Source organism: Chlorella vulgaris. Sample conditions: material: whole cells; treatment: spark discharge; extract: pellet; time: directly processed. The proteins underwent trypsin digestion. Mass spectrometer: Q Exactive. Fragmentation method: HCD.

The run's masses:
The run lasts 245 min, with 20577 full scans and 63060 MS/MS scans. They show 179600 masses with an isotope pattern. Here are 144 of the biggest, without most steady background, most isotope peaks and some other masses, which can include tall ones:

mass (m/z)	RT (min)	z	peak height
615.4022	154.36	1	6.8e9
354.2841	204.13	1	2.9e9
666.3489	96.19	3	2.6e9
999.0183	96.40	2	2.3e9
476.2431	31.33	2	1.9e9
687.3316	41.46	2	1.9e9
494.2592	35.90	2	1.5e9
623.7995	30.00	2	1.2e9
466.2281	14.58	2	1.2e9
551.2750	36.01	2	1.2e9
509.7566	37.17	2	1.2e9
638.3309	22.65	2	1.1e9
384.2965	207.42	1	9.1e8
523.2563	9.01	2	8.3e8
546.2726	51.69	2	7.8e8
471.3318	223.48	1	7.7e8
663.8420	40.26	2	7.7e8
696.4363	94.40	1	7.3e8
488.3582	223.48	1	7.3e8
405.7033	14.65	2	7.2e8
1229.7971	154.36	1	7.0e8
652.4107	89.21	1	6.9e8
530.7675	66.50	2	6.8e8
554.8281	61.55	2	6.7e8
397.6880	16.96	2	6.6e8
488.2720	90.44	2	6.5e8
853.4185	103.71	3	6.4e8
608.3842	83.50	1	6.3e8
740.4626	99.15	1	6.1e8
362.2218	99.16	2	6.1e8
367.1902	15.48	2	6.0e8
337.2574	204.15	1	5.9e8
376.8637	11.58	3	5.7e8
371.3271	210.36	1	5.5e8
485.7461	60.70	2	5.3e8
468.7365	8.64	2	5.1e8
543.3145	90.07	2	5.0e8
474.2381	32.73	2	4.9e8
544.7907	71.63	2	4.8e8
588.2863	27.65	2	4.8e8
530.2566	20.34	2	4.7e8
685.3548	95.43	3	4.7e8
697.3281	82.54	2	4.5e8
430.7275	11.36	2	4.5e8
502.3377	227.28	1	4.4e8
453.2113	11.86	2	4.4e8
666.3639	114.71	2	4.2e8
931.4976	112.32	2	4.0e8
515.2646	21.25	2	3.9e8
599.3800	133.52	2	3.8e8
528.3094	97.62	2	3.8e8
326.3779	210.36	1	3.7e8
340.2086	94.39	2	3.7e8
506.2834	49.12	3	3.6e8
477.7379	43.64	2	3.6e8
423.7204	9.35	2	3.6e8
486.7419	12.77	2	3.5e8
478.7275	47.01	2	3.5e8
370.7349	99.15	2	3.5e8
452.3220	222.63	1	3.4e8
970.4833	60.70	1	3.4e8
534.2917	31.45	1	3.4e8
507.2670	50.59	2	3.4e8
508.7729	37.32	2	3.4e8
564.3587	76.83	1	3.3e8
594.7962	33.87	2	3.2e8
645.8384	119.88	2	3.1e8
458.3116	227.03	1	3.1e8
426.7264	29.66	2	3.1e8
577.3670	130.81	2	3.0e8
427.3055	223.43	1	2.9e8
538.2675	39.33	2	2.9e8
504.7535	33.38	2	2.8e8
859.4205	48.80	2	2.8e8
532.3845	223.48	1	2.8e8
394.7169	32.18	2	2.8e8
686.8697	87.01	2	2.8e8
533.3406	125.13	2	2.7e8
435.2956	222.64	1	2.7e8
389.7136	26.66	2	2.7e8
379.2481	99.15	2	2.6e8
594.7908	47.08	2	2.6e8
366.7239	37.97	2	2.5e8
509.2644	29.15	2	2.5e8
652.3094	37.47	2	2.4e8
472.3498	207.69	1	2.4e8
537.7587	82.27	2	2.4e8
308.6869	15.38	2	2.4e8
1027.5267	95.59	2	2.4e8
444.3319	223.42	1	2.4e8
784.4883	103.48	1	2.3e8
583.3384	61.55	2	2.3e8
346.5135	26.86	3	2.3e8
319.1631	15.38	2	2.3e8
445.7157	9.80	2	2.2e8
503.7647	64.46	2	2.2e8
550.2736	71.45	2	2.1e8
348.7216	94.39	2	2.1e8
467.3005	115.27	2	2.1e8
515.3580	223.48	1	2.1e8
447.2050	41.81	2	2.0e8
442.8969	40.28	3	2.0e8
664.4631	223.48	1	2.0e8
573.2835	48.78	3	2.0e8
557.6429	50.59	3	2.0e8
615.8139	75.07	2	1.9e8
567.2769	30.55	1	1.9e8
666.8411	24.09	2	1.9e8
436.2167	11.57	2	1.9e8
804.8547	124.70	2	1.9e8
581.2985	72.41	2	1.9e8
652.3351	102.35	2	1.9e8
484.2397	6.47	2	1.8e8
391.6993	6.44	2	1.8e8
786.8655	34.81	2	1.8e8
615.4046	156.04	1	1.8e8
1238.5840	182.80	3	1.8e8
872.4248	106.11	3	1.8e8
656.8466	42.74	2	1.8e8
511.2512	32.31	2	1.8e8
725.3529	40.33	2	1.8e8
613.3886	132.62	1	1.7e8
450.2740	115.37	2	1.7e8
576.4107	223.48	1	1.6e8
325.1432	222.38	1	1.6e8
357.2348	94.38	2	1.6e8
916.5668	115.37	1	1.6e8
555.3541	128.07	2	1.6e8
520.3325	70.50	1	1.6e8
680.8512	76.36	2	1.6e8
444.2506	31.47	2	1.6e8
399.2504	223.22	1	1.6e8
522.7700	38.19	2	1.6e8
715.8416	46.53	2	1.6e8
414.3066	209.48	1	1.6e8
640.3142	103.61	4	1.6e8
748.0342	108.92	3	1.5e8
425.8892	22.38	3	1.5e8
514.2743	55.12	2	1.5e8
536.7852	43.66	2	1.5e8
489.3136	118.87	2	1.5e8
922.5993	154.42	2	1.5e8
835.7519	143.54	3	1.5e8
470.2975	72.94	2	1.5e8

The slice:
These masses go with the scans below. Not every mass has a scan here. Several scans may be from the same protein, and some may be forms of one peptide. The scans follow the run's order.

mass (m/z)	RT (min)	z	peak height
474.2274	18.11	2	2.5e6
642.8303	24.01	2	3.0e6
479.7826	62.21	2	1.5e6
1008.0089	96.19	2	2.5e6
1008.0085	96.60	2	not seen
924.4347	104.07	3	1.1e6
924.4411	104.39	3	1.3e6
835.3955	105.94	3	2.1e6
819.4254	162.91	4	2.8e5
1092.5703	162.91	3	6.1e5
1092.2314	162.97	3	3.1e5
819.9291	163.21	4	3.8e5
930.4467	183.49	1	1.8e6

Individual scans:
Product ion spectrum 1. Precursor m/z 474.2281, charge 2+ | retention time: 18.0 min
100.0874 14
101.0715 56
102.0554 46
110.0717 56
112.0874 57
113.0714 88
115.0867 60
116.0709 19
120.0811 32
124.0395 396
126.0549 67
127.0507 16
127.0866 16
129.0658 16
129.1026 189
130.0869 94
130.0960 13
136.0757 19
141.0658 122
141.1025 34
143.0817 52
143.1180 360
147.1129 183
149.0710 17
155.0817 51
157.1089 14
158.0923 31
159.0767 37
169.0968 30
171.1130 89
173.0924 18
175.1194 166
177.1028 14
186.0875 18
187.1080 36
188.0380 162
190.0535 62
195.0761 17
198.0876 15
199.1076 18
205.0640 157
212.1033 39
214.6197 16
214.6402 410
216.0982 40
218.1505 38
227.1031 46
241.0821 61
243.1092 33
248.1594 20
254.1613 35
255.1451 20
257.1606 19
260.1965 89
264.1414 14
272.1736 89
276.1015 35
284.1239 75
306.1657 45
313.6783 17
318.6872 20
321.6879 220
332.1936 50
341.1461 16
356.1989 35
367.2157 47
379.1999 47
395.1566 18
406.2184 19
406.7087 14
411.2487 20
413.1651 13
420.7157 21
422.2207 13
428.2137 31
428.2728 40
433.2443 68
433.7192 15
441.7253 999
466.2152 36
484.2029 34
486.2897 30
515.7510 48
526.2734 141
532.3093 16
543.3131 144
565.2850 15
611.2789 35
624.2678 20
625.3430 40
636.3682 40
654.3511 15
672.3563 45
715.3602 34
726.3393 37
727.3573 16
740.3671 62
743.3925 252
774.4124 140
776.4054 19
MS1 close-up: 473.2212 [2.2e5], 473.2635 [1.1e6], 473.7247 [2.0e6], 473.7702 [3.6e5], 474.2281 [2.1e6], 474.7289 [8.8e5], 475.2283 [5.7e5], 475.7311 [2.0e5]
Matches:
  GM[Oxidation]AEGPEIK, probability 0.90
Source protein: Uncharacterized protein (D9Q98_006834, A0A9D4YUJ6)
Fragment matches: 102.0554 (imm. E) | 129.1026 (y1-18) | 130.0869 (y1-17) | 141.0658 (b2-64) | 147.1129 (y1) | 205.0640 (b2) | 212.1033 (b3-64) | 260.1965 (y2) | 276.1015 (b3) | 341.1461 (b4-64) | 486.2897 (y4) | 543.3131 (y5) | 654.3511 (y6-18) | 672.3563 (y6) | 743.3925 (y7)

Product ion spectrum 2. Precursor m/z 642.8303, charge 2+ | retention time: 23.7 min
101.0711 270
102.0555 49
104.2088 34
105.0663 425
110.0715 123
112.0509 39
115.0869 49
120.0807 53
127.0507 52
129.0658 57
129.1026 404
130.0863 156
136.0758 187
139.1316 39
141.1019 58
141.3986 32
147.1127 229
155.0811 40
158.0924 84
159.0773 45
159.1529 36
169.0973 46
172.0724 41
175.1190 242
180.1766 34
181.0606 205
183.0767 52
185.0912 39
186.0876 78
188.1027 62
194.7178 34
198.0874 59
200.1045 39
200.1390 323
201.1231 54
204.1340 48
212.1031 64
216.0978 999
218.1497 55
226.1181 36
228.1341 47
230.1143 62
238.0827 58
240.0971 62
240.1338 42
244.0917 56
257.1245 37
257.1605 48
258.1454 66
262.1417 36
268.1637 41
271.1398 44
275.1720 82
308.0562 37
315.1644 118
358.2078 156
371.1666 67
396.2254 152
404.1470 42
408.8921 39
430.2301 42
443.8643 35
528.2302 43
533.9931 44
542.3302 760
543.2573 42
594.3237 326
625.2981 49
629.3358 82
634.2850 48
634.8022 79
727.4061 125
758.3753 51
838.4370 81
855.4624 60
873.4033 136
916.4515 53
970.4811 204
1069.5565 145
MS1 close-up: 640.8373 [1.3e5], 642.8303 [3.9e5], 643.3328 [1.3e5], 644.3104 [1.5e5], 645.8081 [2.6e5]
Matches:
  SQVDQGQPGLQK, probability 0.99
Source protein: Uncharacterized protein (D9Q98_006834, A0A9D4YUJ6)
Fragment matches: 101.0711 (imm. Q) | 129.1026 (y1-18) | 130.0863 (y1-17) | 147.1127 (y1) | 188.1027 (a2) | 198.0874 (b2-18) | 216.0978 (b2) | 257.1605 (y2-18) | 258.1454 (y2-17) | 268.1637 (internal PGL) | 275.1720 (y2) | 315.1644 (b3) | 396.2254 (internal QPGL) | 542.3302 (y5) | 727.4061 (y7) | 838.4370 (y8-17) | 855.4624 (y8) | 970.4811 (y9) | 1069.5565 (y10)

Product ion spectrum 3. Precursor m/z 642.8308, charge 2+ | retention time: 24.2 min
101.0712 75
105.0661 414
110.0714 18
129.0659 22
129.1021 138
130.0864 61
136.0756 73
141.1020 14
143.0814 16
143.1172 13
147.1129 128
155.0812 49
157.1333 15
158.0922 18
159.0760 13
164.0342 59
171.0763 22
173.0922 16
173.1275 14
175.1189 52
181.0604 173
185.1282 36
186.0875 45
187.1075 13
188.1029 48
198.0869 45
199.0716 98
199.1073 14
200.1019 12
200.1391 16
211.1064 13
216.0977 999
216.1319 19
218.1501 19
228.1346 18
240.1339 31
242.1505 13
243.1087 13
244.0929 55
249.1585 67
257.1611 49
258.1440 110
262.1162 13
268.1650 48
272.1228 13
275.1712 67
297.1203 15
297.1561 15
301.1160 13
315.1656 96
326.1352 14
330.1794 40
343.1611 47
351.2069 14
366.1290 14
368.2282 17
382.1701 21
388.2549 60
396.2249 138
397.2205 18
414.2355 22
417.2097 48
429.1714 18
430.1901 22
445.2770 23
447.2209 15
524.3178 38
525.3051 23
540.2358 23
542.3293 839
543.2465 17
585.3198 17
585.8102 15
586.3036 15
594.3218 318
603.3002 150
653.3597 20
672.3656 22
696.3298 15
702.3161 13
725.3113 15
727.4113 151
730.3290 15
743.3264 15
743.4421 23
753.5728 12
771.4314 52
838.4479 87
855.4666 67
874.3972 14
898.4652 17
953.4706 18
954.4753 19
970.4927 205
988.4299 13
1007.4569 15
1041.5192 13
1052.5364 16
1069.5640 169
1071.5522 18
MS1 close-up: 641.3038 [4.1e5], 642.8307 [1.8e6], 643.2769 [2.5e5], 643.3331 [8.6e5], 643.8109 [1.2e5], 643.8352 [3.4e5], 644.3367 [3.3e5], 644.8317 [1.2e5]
Same precursor as scan 2. The peaks in common include that scan's b3, y1, y2, y5, y7, y8, y9 and y10.
Matches:
  SQVDQGQPGLQK, probability 0.99
Source protein: Uncharacterized protein (D9Q98_006834, A0A9D4YUJ6)
Fragment matches: 101.0712 (imm. Q) | 129.1021 (y1-18) | 130.0864 (y1-17) | 147.1129 (y1) | 155.0812 (internal PG) | 158.0922 (internal QG-28) | 186.0875 (internal QG) | 188.1029 (a2) | 198.0869 (b2-18) | 199.0716 (b2-17) | 200.1391 (internal QV-28) | 216.0977 (b2) | 228.1346 (internal QV) | 242.1505 (internal LQ) | 244.0929 (internal DQ) | 257.1611 (y2-18) | 258.1440 (y2-17) | 268.1650 (internal PGL) | 275.1712 (y2) | 297.1561 (b3-18) | 301.1160 (internal DQG) | 315.1656 (b3) | 343.1611 (internal QVD) | 388.2549 (y3) | 396.2249 (internal QPGL) | 429.1714 (internal DQGQ) | 430.1901 (b4) | 445.2770 (y4) | 525.3051 (y5-17) | 540.2358 (b5-18) | 542.3293 (y5) | 653.3597 (y6-17) | 727.4113 (y7) | 743.3264 (b7) | 838.4479 (y8-17) | 855.4666 (y8) | 953.4706 (y9-17) | 954.4753 (y9-17 iso1) | 970.4927 (y9) | 1052.5364 (y10-17) | 1069.5640 (y10)

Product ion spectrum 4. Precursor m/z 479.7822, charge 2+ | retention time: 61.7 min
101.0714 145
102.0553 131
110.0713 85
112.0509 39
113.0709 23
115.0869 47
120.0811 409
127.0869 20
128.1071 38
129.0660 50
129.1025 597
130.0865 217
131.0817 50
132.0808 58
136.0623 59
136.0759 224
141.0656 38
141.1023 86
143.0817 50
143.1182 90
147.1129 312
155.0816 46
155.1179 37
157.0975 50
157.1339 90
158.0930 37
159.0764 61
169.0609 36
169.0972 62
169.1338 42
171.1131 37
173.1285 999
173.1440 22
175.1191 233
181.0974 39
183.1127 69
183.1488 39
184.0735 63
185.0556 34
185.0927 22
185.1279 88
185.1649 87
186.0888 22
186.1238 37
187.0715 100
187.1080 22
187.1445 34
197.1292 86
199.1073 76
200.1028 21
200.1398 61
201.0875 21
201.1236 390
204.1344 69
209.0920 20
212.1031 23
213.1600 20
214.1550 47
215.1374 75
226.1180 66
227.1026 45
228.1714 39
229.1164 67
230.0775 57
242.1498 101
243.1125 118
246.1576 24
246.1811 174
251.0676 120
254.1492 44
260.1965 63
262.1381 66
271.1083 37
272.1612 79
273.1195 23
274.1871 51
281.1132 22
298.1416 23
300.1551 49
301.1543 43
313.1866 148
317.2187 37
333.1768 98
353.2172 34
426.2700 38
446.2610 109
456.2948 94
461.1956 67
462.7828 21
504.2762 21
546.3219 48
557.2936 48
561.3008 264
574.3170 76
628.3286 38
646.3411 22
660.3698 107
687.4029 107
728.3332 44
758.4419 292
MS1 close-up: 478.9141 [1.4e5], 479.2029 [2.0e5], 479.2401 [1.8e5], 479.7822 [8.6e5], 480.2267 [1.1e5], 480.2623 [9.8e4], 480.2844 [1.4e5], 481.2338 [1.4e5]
Matches:
  SLALQLADK, probability 0.99
Source protein: Uncharacterized protein (D9Q98_006834, A0A9D4YUJ6)
Fragment matches: 101.0714 (imm. Q) | 129.1025 (y1-18) | 130.0865 (y1-17) | 147.1129 (y1) | 173.1285 (a2) | 183.1127 (b2-18) | 201.1236 (b2) | 254.1492 (b3-18) | 262.1381 (y2) | 272.1612 (b3) | 300.1551 (internal LAD) | 313.1866 (internal ALQ) | 333.1768 (y3) | 426.2700 (internal LALQ) | 446.2610 (y4) | 557.2936 (y5-17) | 574.3170 (y5) | 687.4029 (y6) | 758.4419 (y7)

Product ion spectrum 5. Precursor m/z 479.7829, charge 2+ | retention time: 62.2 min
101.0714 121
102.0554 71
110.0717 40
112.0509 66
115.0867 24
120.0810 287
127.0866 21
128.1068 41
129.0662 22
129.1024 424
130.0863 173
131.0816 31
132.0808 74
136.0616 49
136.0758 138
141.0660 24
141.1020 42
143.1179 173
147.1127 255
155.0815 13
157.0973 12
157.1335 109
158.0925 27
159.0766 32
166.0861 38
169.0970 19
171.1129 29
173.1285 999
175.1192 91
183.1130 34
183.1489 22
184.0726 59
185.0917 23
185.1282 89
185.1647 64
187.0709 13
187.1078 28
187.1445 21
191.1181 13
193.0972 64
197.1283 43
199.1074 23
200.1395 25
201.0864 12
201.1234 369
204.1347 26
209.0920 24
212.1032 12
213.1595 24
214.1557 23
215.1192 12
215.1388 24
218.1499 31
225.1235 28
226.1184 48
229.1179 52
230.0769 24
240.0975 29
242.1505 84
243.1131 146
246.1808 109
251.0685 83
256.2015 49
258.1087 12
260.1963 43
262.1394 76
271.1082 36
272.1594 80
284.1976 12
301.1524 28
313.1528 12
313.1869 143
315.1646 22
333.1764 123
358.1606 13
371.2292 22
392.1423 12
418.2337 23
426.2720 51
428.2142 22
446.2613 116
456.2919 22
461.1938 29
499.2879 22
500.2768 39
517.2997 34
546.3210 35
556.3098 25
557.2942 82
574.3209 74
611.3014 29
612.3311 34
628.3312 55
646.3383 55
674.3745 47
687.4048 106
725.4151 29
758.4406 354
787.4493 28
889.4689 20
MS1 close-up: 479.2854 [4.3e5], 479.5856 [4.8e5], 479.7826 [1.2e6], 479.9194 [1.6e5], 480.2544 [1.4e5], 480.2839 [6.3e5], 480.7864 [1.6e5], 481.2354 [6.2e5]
The same precursor as scan 4. Recurring here: that scan's b3, y1, y2, y3, y4, y5, y6 and y7.
Matches:
  SLALQLADK, probability 0.99
Source protein: Uncharacterized protein (D9Q98_006834, A0A9D4YUJ6)
Fragment matches: 101.0714 (imm. Q) | 129.1024 (y1-18) | 130.0863 (y1-17) | 147.1127 (y1) | 157.1335 (internal LA-28) | 159.0766 (internal AD-28) | 173.1285 (a2) | 183.1130 (b2-18) | 185.1282 (internal LA) | 187.0709 (internal AD) | 201.1234 (b2) | 214.1557 (internal LQ-28) | 215.1192 (y4-17(2+)) | 242.1505 (internal LQ) | 262.1394 (y2) | 272.1594 (b3) | 313.1869 (internal ALQ) | 315.1646 (y3-18) | 333.1764 (y3) | 426.2720 (internal LALQ) | 428.2142 (internal QLAD) | 446.2613 (y4) | 556.3098 (y5-18) | 557.2942 (y5-17) | 574.3209 (y5) | 687.4048 (y6) | 758.4406 (y7)

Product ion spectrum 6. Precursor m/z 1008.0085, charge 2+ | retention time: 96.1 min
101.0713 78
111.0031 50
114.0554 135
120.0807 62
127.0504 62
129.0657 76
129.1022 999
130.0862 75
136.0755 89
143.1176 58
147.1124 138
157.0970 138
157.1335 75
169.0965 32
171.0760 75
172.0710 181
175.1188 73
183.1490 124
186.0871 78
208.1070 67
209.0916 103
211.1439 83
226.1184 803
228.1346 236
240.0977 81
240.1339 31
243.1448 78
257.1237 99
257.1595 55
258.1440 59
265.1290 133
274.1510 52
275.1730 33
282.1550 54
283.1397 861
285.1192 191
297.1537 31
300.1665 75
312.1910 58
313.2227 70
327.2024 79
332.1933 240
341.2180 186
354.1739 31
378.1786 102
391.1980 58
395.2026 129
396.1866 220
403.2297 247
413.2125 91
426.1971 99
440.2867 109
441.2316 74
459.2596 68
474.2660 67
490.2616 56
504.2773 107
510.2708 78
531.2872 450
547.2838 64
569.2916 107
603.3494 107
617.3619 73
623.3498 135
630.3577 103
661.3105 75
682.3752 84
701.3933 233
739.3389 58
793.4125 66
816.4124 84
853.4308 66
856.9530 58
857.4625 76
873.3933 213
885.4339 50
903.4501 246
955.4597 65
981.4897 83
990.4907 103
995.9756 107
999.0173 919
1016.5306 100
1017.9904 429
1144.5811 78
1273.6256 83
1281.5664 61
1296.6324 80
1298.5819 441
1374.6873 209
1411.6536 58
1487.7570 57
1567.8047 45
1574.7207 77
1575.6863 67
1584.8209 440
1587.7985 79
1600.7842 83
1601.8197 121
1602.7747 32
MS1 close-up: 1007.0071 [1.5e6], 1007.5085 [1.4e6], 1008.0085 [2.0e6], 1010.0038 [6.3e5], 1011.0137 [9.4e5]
Matches:
  GVAIVYLPAEQPDAEDAQK picked at isotope +1, probability 0.99
Source protein: Uncharacterized protein (D9Q98_006834, A0A9D4YUJ6)
Fragment matches: 101.0713 (imm. Q) | 129.1022 (a2) | 130.0862 (y1-17) | 136.0755 (imm. Y) | 147.1124 (y1) | 157.0970 (b2) | 228.1346 (b3) | 257.1595 (y2-18) | 258.1440 (y2-17) | 275.1730 (y2) | 313.2227 (a4) | 341.2180 (b4) | 426.1971 (internal PAEQ) | 440.2867 (b5) | 603.3494 (b6) | 661.3105 (y6) | 873.3933 (y8) | 885.4339 (y16-17(2+)) | 1281.5664 (y12-17) | 1298.5819 (y12) | 1411.6536 (y13) | 1574.7207 (y14)

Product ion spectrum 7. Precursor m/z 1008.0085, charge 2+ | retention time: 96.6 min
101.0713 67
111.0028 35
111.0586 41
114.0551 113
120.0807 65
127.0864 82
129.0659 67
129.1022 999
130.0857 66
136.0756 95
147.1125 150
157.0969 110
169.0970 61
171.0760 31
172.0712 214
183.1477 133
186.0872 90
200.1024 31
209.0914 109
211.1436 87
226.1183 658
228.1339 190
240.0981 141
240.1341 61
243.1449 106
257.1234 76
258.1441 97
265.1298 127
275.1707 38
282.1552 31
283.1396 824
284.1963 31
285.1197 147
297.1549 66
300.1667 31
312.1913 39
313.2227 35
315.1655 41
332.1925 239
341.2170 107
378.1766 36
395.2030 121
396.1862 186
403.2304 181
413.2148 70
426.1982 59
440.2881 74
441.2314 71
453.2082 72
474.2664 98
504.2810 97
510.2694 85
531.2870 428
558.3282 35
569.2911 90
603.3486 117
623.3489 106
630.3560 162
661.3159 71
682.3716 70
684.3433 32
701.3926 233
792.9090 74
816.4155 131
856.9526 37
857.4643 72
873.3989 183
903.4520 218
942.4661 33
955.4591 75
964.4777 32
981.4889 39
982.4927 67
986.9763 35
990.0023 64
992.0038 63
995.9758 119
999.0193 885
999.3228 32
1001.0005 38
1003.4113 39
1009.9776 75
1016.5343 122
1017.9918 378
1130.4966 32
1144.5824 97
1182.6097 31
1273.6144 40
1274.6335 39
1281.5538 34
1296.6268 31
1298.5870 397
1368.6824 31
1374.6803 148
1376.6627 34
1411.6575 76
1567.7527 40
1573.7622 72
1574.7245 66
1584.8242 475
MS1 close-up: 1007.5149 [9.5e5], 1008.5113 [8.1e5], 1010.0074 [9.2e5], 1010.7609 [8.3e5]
Matches:
  GVAIVYLPAEQPDAEDAQK picked at isotope +1, probability 0.99
Source protein: Uncharacterized protein (D9Q98_006834, A0A9D4YUJ6)
Fragment matches: 101.0713 (imm. Q) | 129.1022 (a2) | 130.0857 (y1-17) | 136.0756 (imm. Y) | 147.1125 (y1) | 157.0969 (b2) | 228.1339 (b3) | 258.1441 (y2-17) | 275.1707 (y2) | 284.1963 (internal VAI) | 313.2227 (a4) | 341.2170 (b4) | 426.1982 (internal PAEQ) | 440.2881 (b5) | 603.3486 (b6) | 661.3159 (y6) | 873.3989 (y8) | 1130.4966 (y10) | 1281.5538 (y12-17) | 1298.5870 (y12) | 1411.6575 (y13) | 1574.7245 (y14)

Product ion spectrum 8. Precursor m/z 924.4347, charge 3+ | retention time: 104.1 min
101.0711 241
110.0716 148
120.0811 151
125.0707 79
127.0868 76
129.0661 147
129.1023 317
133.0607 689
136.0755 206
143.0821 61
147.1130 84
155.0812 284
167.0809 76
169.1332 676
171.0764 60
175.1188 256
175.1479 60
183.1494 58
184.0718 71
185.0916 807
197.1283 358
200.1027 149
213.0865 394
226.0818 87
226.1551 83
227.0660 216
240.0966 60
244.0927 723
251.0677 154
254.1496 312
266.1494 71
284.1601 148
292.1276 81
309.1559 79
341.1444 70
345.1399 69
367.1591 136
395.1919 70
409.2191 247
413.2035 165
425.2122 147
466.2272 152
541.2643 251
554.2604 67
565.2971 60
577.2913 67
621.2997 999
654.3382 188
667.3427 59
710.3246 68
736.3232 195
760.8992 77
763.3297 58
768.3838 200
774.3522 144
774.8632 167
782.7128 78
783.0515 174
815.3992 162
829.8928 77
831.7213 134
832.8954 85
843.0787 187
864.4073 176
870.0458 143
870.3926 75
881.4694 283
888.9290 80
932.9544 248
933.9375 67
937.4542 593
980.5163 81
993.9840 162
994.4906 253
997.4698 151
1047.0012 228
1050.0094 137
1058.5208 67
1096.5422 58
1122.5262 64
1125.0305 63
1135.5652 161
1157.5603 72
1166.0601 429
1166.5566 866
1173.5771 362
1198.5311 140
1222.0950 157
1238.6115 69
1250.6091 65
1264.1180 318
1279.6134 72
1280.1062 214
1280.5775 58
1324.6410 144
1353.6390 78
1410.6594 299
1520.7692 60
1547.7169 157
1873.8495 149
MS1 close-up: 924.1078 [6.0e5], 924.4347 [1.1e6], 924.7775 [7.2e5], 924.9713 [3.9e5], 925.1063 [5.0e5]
Matches:
  DQPVSEQLPTQHGDEEVLTLESYR picked at isotope +1, probability 0.60
  DQPVSEQ[Deamidated]LPTQHGDEEVLTLESYR, probability 0.30
A deamidated peptide is hard to tell from a heavier isotope of the unmodified one.
Source protein: Uncharacterized protein (D9Q98_006834, A0A9D4YUJ6)
Fragment matches (top candidate): 101.0711 (imm. Q) | 110.0716 (imm. H) | 136.0755 (imm. Y) | 175.1188 (y1) | 226.0818 (b2-18) | 227.0660 (b2-17) | 244.0927 (b2) | 266.1494 (internal PVS-18) | 284.1601 (internal PVS) | 341.1444 (b3) | 345.1399 (internal SEQ) | 413.2035 (internal PVSE) | 425.2122 (y3) | 541.2643 (internal PVSEQ) | 554.2604 (y4) | 667.3427 (y5) | 768.3838 (y6) | 829.8928 (y14-17(2+)) | 843.0787 (y22(3+)) | 881.4694 (y7) | 888.9290 (y15(2+)) | 937.4542 (y16(2+)) | 993.9840 (y17(2+)) | 994.4906 (b9) | 1122.5262 (y19(2+)) | 1157.5603 (y20-17(2+)) | 1166.0601 (y20(2+)) | 1166.5566 (y20(2+) iso1) | 1173.5771 (b21(2+)) | 1238.6115 (y10) | 1264.1180 (y22(2+)) | 1353.6390 (y11) | 1410.6594 (y12) | 1547.7169 (y13)

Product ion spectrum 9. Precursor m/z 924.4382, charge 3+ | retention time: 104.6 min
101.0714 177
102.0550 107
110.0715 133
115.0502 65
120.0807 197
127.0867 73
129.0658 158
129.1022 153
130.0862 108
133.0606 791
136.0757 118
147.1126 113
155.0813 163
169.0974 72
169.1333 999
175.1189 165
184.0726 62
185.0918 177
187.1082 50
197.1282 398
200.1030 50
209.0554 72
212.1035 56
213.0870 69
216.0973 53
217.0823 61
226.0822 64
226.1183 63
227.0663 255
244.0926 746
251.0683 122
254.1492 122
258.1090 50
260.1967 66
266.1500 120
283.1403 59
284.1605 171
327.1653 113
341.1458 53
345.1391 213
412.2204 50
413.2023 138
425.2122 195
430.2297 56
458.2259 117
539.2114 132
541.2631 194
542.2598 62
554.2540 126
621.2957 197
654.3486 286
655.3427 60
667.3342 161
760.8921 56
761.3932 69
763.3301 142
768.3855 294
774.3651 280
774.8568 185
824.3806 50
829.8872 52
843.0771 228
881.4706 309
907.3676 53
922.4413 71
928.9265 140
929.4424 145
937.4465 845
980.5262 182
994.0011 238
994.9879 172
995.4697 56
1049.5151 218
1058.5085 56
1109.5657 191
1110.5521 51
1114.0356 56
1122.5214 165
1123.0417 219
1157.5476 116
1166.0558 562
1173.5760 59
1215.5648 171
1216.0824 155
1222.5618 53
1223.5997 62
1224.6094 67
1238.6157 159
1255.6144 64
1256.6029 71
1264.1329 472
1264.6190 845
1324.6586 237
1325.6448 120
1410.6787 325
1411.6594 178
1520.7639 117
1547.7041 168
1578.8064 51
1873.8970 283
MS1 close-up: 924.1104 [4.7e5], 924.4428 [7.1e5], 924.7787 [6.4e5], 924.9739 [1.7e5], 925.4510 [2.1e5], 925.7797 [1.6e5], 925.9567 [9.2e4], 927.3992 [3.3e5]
Matches:
  DQPVSEQ[Deamidated]LPTQHGDEEVLTLESYR, probability 0.90
Source protein: Uncharacterized protein (D9Q98_006834, A0A9D4YUJ6)
Fragment matches: 101.0714 (imm. Q) | 102.0550 (imm. E) | 110.0715 (imm. H) | 136.0757 (imm. Y) | 169.0974 (internal VS-18) | 169.1333 (internal PV-28) | 175.1189 (y1) | 187.1082 (internal VS) | 197.1282 (internal PV) | 216.0973 (a2) | 217.0823 (internal SE) | 226.0822 (b2-18) | 226.1183 (internal QP) | 227.0663 (b2-17) | 244.0926 (b2) | 266.1500 (internal PVS-18) | 284.1605 (internal PVS) | 327.1653 (internal PTQ) | 341.1458 (b3) | 412.2204 (internal QPVS) | 413.2023 (internal PVSE) | 425.2122 (y3) | 554.2540 (y4) | 667.3342 (y5) | 768.3855 (y6) | 774.3651 (y13(2+)) | 829.8872 (y14-17(2+)) | 881.4706 (y7) | 928.9265 (y16-17(2+)) | 937.4465 (y16(2+)) | 980.5262 (y8) | 994.0011 (y17(2+)) | 995.4697 (b9) | 1049.5151 (y18-18(2+)) | 1058.5085 (y18(2+)) | 1109.5657 (y9) | 1114.0356 (y19-18(2+)) | 1123.0417 (y19(2+)) | 1157.5476 (y20-18(2+)) | 1216.0824 (y21(2+)) | 1238.6157 (y10) | 1255.6144 (y22-18(2+)) | 1264.6190 (y22(2+)) | 1410.6787 (y12) | 1547.7041 (y13) | 1873.8970 (y16)

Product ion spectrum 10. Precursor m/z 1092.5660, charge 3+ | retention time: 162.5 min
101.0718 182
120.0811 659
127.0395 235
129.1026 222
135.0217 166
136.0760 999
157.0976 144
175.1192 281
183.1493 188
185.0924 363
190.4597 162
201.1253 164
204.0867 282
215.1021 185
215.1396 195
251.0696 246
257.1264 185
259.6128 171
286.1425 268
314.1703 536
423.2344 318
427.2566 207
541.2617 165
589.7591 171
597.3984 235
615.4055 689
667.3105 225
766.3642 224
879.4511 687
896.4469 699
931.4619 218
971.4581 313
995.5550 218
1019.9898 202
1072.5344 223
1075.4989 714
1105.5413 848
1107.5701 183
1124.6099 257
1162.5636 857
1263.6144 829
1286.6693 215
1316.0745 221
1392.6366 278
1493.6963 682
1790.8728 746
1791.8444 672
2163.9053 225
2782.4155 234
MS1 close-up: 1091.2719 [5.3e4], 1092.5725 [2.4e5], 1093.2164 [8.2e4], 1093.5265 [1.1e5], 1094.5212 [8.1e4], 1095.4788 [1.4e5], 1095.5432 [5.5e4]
Matches:
  VDVLVNNAAVQYVVPSITETGPEIVEDTFR picked at isotope +1, probability 0.99
Source protein: Uncharacterized protein (D9Q98_006834, A0A9D4YUJ6)
Fragment matches: 101.0718 (imm. Q) | 120.0811 (imm. F) | 136.0760 (imm. Y) | 157.0976 (internal PS-28) | 175.1192 (y1) | 185.0924 (internal PS) | 215.1021 (b2) | 215.1396 (internal IT) | 314.1703 (b3) | 423.2344 (y3) | 427.2566 (b4) | 667.3105 (y5) | 766.3642 (y6) | 879.4511 (y7) | 995.5550 (b10) | 1105.5413 (y9) | 1162.5636 (y10) | 1263.6144 (y11) | 1286.6693 (b12) | 1392.6366 (y12) | 1493.6963 (y13) | 1790.8728 (y16)

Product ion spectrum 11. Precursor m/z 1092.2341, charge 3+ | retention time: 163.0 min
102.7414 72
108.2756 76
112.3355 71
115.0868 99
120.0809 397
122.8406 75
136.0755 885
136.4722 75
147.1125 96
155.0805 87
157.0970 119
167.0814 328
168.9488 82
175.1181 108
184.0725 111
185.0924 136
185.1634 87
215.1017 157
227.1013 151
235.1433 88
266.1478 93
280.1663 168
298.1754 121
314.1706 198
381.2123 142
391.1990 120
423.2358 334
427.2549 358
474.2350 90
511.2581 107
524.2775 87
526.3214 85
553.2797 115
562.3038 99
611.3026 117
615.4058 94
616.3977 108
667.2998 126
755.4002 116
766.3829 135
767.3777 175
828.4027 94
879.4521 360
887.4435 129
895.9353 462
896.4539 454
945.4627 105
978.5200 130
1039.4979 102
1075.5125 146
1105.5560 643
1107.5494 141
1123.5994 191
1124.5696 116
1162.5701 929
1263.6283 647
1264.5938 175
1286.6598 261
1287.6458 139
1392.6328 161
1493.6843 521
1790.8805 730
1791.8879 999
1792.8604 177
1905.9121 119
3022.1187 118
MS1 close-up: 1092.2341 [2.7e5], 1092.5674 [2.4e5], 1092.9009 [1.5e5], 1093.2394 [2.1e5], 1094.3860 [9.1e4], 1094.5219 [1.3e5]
Matches:
  VDVLVNNAAVQYVVPSITETGPEIVEDTFR, probability 0.99
Source protein: Uncharacterized protein (D9Q98_006834, A0A9D4YUJ6)
Fragment matches: 120.0809 (imm. F) | 136.0755 (imm. Y) | 155.0805 (internal GP) | 157.0970 (internal PS-28) | 167.0814 (internal PS-18) | 175.1181 (y1) | 185.0924 (internal PS) | 215.1017 (b2) | 227.1013 (internal PE) | 280.1663 (internal PSI-18) | 298.1754 (internal PSI) | 314.1706 (b3) | 391.1990 (internal VQY) | 423.2358 (y3) | 427.2549 (b4) | 526.3214 (b5) | 553.2797 (y9(2+)) | 667.2998 (y5) | 766.3829 (y6) | 879.4521 (y7) | 887.4435 (y16-17(2+)) | 895.9353 (y16(2+)) | 945.4627 (y17(2+)) | 978.5200 (b10-17) | 1105.5560 (y9) | 1123.5994 (b11) | 1162.5701 (y10) | 1263.6283 (y11) | 1286.6598 (b12) | 1493.6843 (y13) | 1790.8805 (y16) | 1791.8879 (y16 iso1)

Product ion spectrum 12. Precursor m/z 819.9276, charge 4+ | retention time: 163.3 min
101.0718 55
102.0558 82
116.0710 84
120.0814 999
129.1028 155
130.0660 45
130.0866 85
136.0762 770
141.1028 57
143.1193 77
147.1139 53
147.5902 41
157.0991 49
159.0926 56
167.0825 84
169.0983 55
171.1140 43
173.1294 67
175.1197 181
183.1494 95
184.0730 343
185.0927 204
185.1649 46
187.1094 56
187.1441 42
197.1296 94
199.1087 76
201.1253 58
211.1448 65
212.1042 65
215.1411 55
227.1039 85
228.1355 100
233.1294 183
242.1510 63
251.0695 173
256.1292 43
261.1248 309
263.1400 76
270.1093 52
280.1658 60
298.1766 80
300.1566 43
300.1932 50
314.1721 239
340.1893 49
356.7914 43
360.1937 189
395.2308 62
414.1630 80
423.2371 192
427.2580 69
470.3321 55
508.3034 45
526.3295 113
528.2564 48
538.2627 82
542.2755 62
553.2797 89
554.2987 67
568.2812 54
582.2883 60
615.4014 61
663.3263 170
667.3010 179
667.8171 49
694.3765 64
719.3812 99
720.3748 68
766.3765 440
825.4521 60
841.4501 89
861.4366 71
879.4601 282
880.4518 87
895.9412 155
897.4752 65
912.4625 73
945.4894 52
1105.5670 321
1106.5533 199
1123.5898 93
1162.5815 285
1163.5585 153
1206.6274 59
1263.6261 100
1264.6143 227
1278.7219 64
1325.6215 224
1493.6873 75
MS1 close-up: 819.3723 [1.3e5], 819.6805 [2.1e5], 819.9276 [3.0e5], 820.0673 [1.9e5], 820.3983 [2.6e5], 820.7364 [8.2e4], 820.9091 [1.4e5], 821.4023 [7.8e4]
Matches:
  VDVLVNNAAVQYVVPSITETGPEIVEDTFR picked at isotope +2, probability 0.85
  VDVLVNN[Deamidated]AAVQYVVPSITETGPEIVEDTFR picked at isotope +1, probability 0.05
A deamidated peptide is hard to tell from a heavier isotope of the unmodified one.
Source protein: Uncharacterized protein (D9Q98_006834, A0A9D4YUJ6)
Fragment matches (top candidate): 101.0718 (imm. Q) | 102.0558 (imm. E) | 120.0814 (imm. F) | 136.0762 (imm. Y) | 143.1193 (internal AV-28) | 157.0991 (internal PS-28) | 167.0825 (internal PS-18) | 171.1140 (internal AV) | 173.1294 (internal SI-28) | 175.1197 (y1) | 185.0927 (internal PS) | 187.1094 (a2) | 187.1441 (internal IT-28) | 197.1296 (internal VP) | 199.1087 (internal PE-28) | 201.1253 (internal SI) | 215.1411 (internal IT) | 227.1039 (internal PE) | 228.1355 (internal VQ) | 242.1510 (internal AAV) | 256.1292 (internal TGP) | 261.1248 (y4-17(2+)) | 263.1400 (internal YV) | 280.1658 (internal PSI-18) | 298.1766 (internal PSI) | 314.1721 (b3) | 340.1893 (internal PEI) | 423.2371 (y3) | 427.2580 (b4) | 526.3295 (b5) | 538.2627 (y4) | 553.2797 (y9(2+)) | 667.3010 (y5) | 766.3765 (y6) | 825.4521 (b8) | 861.4366 (y7-18) | 879.4601 (y7) | 895.9412 (y16(2+)) | 945.4894 (y17(2+)) | 1105.5670 (y9) | 1162.5815 (y10) | 1263.6261 (y11)

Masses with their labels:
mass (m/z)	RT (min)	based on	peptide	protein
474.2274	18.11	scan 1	GM[Oxidation]AEGPEIK	Uncharacterized protein (A0A9D4YUJ6)
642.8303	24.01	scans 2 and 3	SQVDQGQPGLQK	Uncharacterized protein (A0A9D4YUJ6)
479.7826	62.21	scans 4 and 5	SLALQLADK	Uncharacterized protein (A0A9D4YUJ6)
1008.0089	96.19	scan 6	GVAIVYLPAEQPDAEDAQK picked at isotope +1	Uncharacterized protein (A0A9D4YUJ6)
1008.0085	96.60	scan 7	GVAIVYLPAEQPDAEDAQK picked at isotope +1	Uncharacterized protein (A0A9D4YUJ6)
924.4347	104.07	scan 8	DQPVSEQLPTQHGDEEVLTLESYR picked at isotope +1 (uncertain)	Uncharacterized protein (A0A9D4YUJ6)
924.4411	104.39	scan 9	DQPVSEQ[Deamidated]LPTQHGDEEVLTLESYR	Uncharacterized protein (A0A9D4YUJ6)
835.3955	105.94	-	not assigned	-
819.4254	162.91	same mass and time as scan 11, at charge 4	VDVLVNNAAVQYVVPSITETGPEIVEDTFR	Uncharacterized protein (A0A9D4YUJ6)
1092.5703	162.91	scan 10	VDVLVNNAAVQYVVPSITETGPEIVEDTFR picked at isotope +1	Uncharacterized protein (A0A9D4YUJ6)
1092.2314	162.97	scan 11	VDVLVNNAAVQYVVPSITETGPEIVEDTFR	Uncharacterized protein (A0A9D4YUJ6)
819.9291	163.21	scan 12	VDVLVNNAAVQYVVPSITETGPEIVEDTFR picked at isotope +2	Uncharacterized protein (A0A9D4YUJ6)
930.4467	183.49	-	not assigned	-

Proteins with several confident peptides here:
- Scans 1, 2, 3, 4, 5, 6, 7, 8, 9, 10, 11 and 12: 6 peptides of Uncharacterized protein (D9Q98_006834, A0A9D4YUJ6). These scans cover residues 13-21, 24-35, 39-62, 96-114, 151-180 and 234-242 of its 347 residues.